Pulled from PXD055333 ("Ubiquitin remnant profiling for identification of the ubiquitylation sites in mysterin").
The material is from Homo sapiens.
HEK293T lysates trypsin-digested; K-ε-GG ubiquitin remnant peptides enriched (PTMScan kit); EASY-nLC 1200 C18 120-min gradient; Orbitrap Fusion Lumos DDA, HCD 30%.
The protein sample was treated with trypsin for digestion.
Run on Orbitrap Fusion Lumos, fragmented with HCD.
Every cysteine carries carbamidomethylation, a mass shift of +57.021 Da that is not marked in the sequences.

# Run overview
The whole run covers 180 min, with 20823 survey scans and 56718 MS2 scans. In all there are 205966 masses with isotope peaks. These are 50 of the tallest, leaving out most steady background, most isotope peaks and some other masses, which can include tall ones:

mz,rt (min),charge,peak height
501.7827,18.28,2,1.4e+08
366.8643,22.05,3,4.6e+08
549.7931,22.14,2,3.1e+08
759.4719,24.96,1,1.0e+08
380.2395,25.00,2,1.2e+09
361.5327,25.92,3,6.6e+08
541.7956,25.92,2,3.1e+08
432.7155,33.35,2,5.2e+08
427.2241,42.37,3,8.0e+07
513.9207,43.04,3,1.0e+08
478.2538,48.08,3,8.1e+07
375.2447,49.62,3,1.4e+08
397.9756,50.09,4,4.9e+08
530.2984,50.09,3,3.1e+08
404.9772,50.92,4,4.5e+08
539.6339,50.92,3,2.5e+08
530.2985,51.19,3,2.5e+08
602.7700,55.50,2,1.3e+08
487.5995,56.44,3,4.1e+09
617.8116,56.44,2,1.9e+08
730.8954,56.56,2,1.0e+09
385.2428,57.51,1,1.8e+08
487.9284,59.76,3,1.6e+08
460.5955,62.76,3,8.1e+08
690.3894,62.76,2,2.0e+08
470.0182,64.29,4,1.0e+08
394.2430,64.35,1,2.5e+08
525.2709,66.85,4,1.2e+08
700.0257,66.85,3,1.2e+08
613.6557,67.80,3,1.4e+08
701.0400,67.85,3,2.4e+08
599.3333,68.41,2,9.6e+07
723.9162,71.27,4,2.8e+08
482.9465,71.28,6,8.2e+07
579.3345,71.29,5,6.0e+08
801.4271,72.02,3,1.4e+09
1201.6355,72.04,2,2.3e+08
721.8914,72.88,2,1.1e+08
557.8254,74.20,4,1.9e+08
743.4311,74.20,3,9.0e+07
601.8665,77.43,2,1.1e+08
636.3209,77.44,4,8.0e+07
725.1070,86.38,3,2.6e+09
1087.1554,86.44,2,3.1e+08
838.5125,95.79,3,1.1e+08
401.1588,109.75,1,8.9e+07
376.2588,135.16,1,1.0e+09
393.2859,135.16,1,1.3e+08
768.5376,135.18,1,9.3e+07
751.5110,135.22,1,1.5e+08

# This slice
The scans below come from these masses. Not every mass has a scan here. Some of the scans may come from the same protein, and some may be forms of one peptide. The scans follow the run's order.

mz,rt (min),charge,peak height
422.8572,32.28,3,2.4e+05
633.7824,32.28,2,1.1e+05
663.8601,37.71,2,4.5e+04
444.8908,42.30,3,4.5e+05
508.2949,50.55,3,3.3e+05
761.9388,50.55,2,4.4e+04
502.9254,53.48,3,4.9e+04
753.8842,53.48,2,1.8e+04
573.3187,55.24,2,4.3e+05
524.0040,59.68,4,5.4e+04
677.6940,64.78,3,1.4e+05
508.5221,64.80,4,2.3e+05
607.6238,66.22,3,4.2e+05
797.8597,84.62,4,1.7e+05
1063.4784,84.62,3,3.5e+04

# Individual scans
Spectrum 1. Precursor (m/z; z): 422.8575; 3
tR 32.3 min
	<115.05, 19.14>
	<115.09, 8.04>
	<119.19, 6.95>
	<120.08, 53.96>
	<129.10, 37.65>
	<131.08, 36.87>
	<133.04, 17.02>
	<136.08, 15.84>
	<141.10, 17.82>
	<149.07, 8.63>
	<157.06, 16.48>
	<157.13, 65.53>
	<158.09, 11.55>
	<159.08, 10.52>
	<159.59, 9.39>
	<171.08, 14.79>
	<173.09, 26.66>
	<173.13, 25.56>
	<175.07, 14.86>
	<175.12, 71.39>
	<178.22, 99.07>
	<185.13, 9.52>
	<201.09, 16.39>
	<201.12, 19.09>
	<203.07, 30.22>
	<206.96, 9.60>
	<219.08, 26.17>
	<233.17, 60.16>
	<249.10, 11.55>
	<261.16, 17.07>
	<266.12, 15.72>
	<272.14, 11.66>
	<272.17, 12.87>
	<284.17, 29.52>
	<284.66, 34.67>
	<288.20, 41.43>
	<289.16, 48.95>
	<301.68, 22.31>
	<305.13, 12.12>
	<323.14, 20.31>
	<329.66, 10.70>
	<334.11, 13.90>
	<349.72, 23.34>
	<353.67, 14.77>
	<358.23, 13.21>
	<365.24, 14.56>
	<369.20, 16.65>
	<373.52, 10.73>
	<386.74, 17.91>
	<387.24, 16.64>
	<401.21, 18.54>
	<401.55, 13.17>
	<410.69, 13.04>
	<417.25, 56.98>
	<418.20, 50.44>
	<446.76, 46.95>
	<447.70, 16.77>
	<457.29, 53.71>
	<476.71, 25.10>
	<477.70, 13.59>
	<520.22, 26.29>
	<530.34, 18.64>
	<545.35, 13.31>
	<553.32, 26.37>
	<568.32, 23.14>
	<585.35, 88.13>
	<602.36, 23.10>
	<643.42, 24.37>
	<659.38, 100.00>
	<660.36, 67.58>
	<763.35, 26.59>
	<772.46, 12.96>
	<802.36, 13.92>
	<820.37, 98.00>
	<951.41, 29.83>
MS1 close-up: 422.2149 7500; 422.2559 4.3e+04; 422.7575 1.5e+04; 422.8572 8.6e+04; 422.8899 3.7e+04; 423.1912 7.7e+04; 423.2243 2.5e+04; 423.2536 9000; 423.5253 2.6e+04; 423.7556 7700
Top candidate: ISDMCK(+114.04)ENR (99%)
Fragment matches: 820.37 y5, 175.12 y1, 418.20 y3, 289.16 y2, 951.41 y6, 173.13 a2, 201.12 b2, 133.04 imm(C(cam)), 802.36 y5-H2O, 410.69 y5²⁺, 272.14 y2-NH3, 158.09 y1-NH3

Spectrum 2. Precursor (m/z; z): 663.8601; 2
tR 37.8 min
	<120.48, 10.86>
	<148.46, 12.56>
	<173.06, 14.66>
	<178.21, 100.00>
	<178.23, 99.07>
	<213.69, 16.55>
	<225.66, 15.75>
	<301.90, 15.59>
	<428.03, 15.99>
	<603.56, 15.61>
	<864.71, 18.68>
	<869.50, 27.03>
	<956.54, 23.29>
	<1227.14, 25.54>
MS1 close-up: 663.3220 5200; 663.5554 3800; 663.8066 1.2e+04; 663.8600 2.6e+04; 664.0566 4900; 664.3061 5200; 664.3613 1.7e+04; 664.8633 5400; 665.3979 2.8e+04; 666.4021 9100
Top candidate: IQESPGK(+114.04)VAAGR (60%)
Fragment matches: 869.50 y8, 956.54 y9

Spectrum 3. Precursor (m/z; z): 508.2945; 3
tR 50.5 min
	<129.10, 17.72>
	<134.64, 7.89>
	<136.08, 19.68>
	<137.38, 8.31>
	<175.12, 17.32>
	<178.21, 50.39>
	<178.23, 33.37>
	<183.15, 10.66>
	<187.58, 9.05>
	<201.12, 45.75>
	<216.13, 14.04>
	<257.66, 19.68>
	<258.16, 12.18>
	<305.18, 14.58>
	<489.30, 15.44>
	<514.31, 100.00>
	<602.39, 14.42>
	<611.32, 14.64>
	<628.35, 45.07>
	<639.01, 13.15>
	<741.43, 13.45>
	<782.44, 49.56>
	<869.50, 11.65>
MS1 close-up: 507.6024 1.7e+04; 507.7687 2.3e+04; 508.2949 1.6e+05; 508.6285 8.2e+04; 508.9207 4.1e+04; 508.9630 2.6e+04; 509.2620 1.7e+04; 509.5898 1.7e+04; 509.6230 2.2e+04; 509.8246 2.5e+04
Top candidate: DLSKPIGALNPK(+114.04)R (90%)
Fragment matches: 514.31 y3, 782.44 b8, 201.12 a2, 628.35 y4, 257.66 y3²⁺, 175.12 y1, 611.32 y4-NH3, 216.13 int SK, 741.43 y5, 869.50 y7

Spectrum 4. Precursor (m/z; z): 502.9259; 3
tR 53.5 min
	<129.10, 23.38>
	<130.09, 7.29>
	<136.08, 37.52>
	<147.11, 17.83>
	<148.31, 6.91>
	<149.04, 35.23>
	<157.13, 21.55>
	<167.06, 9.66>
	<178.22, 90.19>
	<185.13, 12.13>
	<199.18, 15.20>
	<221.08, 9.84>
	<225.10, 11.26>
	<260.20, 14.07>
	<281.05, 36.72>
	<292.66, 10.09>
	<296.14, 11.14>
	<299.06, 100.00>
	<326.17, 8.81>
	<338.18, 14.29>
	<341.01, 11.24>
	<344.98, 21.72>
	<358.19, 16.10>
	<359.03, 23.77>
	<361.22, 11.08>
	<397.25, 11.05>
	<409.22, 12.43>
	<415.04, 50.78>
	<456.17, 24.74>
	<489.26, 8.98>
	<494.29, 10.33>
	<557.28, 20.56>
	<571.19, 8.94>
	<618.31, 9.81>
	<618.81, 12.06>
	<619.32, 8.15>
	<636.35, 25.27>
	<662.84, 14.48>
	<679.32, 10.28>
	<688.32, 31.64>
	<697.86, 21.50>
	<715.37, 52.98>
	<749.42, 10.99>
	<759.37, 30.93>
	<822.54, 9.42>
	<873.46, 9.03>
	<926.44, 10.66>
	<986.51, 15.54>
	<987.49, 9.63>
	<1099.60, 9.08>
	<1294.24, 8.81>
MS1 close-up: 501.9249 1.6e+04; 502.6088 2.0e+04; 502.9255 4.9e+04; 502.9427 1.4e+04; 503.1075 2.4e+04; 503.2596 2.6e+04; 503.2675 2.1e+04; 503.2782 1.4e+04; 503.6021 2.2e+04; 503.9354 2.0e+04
Top candidate: LCK(+114.04)YLPENDLK (99%)
Fragment matches: 715.37 y6, 136.08 imm(Y), 688.32 y10-H2O²⁺, 456.17 int PEND, 129.10 y1-H2O, 147.11 y1, 358.19 y6²⁺, 260.20 y2, 679.32 b4, 618.31 y5, 489.26 y4, 130.09 y1-NH3

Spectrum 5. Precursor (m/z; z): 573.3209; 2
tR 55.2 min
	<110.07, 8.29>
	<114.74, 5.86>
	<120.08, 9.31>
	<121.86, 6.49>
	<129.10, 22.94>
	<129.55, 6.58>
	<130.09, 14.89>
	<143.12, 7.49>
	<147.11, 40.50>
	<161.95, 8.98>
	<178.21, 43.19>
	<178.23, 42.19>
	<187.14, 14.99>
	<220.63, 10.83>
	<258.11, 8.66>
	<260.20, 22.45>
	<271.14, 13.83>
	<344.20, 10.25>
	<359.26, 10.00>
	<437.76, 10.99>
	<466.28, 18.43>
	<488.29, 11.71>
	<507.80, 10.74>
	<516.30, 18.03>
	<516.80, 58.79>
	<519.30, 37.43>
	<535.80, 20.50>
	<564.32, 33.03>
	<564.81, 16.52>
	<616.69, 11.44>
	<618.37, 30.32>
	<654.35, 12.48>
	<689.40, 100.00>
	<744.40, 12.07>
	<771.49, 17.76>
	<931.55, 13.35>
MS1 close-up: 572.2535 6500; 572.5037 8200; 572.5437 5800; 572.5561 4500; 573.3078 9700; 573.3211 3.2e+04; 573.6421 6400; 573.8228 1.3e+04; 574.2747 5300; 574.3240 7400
Top candidate: (+42.01)-ATK(+114.04)AVCVLK (99%)
Fragment matches: 689.40 y6, 516.80 y8²⁺, 147.11 y1, 519.30 y4, 564.32 parent-H2O²⁺, 618.37 y5, 129.10 y1-H2O, 260.20 y2, 466.28 y7²⁺, 564.81 parent-NH3²⁺, 130.09 y1-NH3, 931.55 y7, 507.80 y8-H2O²⁺, 359.26 y3

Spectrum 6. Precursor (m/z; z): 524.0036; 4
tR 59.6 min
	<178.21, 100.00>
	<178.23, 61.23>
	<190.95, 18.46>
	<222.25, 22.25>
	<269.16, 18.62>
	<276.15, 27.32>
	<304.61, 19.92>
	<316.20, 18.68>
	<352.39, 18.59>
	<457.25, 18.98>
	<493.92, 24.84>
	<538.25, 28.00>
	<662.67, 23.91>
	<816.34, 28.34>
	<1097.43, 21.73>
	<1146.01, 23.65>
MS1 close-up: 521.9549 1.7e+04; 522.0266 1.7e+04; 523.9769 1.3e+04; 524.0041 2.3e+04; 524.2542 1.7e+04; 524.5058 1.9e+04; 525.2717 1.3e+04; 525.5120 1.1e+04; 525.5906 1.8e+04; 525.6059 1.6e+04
Top candidate: AHQLVHEGYK(+114.04)FMFDEK (60%)
Fragment matches: 816.34 y6, 538.25 y4, 276.15 y2

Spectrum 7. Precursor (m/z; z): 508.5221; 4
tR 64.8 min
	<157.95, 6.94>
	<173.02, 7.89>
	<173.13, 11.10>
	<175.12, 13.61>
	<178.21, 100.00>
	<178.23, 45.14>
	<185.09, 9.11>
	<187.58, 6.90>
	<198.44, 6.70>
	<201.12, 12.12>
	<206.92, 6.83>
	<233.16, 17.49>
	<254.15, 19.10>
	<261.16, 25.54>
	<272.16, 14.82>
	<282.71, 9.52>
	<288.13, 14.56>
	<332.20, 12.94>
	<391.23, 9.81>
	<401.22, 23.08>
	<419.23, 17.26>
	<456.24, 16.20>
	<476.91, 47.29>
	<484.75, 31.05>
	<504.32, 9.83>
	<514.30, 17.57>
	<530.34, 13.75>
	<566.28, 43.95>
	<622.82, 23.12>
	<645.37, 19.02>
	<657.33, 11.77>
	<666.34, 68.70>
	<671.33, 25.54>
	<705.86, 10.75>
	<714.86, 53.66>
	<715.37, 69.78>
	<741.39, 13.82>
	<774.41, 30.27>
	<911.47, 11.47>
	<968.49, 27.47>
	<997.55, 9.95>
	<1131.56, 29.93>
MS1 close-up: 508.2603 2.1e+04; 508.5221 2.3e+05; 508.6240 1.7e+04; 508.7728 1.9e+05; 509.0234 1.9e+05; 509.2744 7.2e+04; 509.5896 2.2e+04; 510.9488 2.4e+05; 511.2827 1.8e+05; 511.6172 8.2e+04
Top candidate: IFASIAPSIYGHEDIK(+114.04)R (99%)
Fragment matches: 715.37 y11²⁺ 13C, 666.34 y10²⁺, 714.86 y11²⁺, 476.91 y11³⁺, 566.28 y8²⁺, 484.75 y7²⁺, 774.41 y5, 1131.56 y8, 968.49 y7, 261.16 b2, 622.82 y9²⁺, 401.22 b4-H2O, 254.15 int ASI-H2O, 645.37 y4, 514.30 b5-H2O, 233.16 a2, 419.23 b4, 456.24 y6²⁺, 272.16 int ASI, 741.39 y12-H2O²⁺, 530.34 y3, 175.12 y1, 332.20 b3, 201.12 int SI, 657.33 y10-H2O²⁺, 911.47 y6, 173.13 int SI-CO, 705.86 y11-H2O²⁺, 391.23 a4, 185.09 int PS

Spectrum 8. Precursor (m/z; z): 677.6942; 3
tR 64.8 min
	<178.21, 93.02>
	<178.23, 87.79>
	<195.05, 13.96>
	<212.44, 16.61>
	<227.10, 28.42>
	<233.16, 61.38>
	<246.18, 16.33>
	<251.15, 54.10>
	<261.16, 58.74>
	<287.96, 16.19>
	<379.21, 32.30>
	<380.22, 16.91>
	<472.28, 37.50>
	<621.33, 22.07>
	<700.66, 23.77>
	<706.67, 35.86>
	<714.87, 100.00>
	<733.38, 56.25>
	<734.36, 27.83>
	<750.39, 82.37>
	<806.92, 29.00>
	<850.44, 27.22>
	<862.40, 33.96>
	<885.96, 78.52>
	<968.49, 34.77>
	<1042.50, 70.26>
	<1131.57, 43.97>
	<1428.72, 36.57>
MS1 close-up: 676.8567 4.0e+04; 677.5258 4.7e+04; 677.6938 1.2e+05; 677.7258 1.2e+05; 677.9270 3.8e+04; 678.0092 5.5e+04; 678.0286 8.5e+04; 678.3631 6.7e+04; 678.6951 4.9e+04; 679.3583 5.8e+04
Same neutral mass as scan 7, at another charge and at about the same time. Recurring here: that scan's b2, y7, y8 and y11²⁺.
Top candidate: IFASIAPSIYGHEDIK(+114.04)R (90%)
Fragment matches: 714.87 y11²⁺, 750.39 y12²⁺, 885.96 y15²⁺, 233.16 a2, 261.16 b2, 1131.57 y8, 1428.72 y11, 968.49 y7, 806.92 y13²⁺, 850.44 y14²⁺

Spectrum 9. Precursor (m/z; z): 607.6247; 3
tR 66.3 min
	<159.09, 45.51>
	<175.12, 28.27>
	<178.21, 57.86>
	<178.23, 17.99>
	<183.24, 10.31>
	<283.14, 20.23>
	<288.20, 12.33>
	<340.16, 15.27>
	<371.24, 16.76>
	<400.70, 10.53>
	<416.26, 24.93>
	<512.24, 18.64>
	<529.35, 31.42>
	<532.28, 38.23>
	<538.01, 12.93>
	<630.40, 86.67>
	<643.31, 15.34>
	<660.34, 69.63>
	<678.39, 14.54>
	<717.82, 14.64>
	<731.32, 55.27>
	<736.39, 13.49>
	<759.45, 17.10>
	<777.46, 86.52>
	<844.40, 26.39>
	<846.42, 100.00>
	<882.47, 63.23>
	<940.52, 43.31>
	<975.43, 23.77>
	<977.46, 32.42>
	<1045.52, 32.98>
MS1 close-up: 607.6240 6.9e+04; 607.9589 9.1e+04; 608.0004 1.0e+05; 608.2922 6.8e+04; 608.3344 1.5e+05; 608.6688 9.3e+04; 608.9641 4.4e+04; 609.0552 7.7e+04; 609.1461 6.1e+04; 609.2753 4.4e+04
Top candidate: YPMPQNLMWQK(+114.04)DR (99%)
Fragment matches: 846.42 y5, 660.34 y4, 731.32 b6, 159.09 imm(W), 532.28 y3, 977.46 y6, 175.12 y1, 844.40 b7, 975.43 b8, 643.31 y4-NH3, 340.16 int PQN

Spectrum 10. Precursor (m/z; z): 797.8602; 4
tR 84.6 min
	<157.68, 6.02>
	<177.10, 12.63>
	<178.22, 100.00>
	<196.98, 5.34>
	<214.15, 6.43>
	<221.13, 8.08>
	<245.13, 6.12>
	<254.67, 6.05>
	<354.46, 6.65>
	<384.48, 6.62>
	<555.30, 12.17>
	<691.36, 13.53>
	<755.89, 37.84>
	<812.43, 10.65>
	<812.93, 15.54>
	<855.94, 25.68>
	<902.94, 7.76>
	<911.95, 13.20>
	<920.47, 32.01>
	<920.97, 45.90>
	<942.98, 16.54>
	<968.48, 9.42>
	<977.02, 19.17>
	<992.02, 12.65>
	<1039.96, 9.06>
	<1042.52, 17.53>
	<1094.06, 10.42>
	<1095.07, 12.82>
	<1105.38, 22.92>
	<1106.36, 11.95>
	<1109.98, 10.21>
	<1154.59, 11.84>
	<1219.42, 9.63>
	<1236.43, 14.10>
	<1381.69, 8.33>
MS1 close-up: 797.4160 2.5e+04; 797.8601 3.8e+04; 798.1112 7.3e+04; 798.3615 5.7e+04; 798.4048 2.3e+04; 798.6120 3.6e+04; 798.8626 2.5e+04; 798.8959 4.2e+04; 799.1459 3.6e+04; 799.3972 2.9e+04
Top candidate: ATEDGEEDEEMIESIENLEDLK(+114.04)GHSVR (90%)
Fragment matches: 920.97 y15²⁺ 13C, 755.89 y12²⁺, 920.47 y15²⁺, 855.94 y14²⁺, 1105.38 b10, 977.02 y16²⁺, 1042.52 y17²⁺, 812.93 y13²⁺ 13C, 1236.43 b11, 691.36 y11²⁺, 911.95 y15-NH3²⁺, 555.30 y5, 1154.59 y9, 812.43 y13²⁺, 968.48 y16-NH3²⁺

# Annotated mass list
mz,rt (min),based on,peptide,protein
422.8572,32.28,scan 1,ISDMCK(+114.04)ENR,MCM2
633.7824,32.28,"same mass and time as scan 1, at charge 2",ISDMCK(+114.04)ENR,MCM2
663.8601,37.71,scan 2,IQESPGK(+114.04)VAAGR (uncertain),"MCM2, if the peptide is right"
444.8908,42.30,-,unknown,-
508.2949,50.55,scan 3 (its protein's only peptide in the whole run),DLSKPIGALNPK(+114.04)R,LRBA (or a close relative) (rests on one peptide)
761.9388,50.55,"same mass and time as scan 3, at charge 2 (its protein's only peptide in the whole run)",DLSKPIGALNPK(+114.04)R,LRBA (or a close relative) (rests on one peptide)
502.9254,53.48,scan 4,LCK(+114.04)YLPENDLK,PPP6C
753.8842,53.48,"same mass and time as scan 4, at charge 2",LCK(+114.04)YLPENDLK,PPP6C
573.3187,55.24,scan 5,(+42.01)-ATK(+114.04)AVCVLK,SOD1
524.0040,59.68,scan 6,AHQLVHEGYK(+114.04)FMFDEK (uncertain),"PPP6C, if the peptide is right"
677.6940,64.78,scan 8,IFASIAPSIYGHEDIK(+114.04)R,MCM2
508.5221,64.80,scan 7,IFASIAPSIYGHEDIK(+114.04)R,MCM2
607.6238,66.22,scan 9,YPMPQNLMWQK(+114.04)DR,KLHL11
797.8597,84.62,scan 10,ATEDGEEDEEMIESIENLEDLK(+114.04)GHSVR,MCM2
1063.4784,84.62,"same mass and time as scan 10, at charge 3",ATEDGEEDEEMIESIENLEDLK(+114.04)GHSVR,MCM2

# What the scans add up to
- Scans 1, 7, 8 and 10: 3 peptides of DNA replication licensing factor MCM2 (MCM2, P49736). These scans cover residues 157-183, 219-227 and 477-493 of its 904 residues. Scan 2 may belong here too.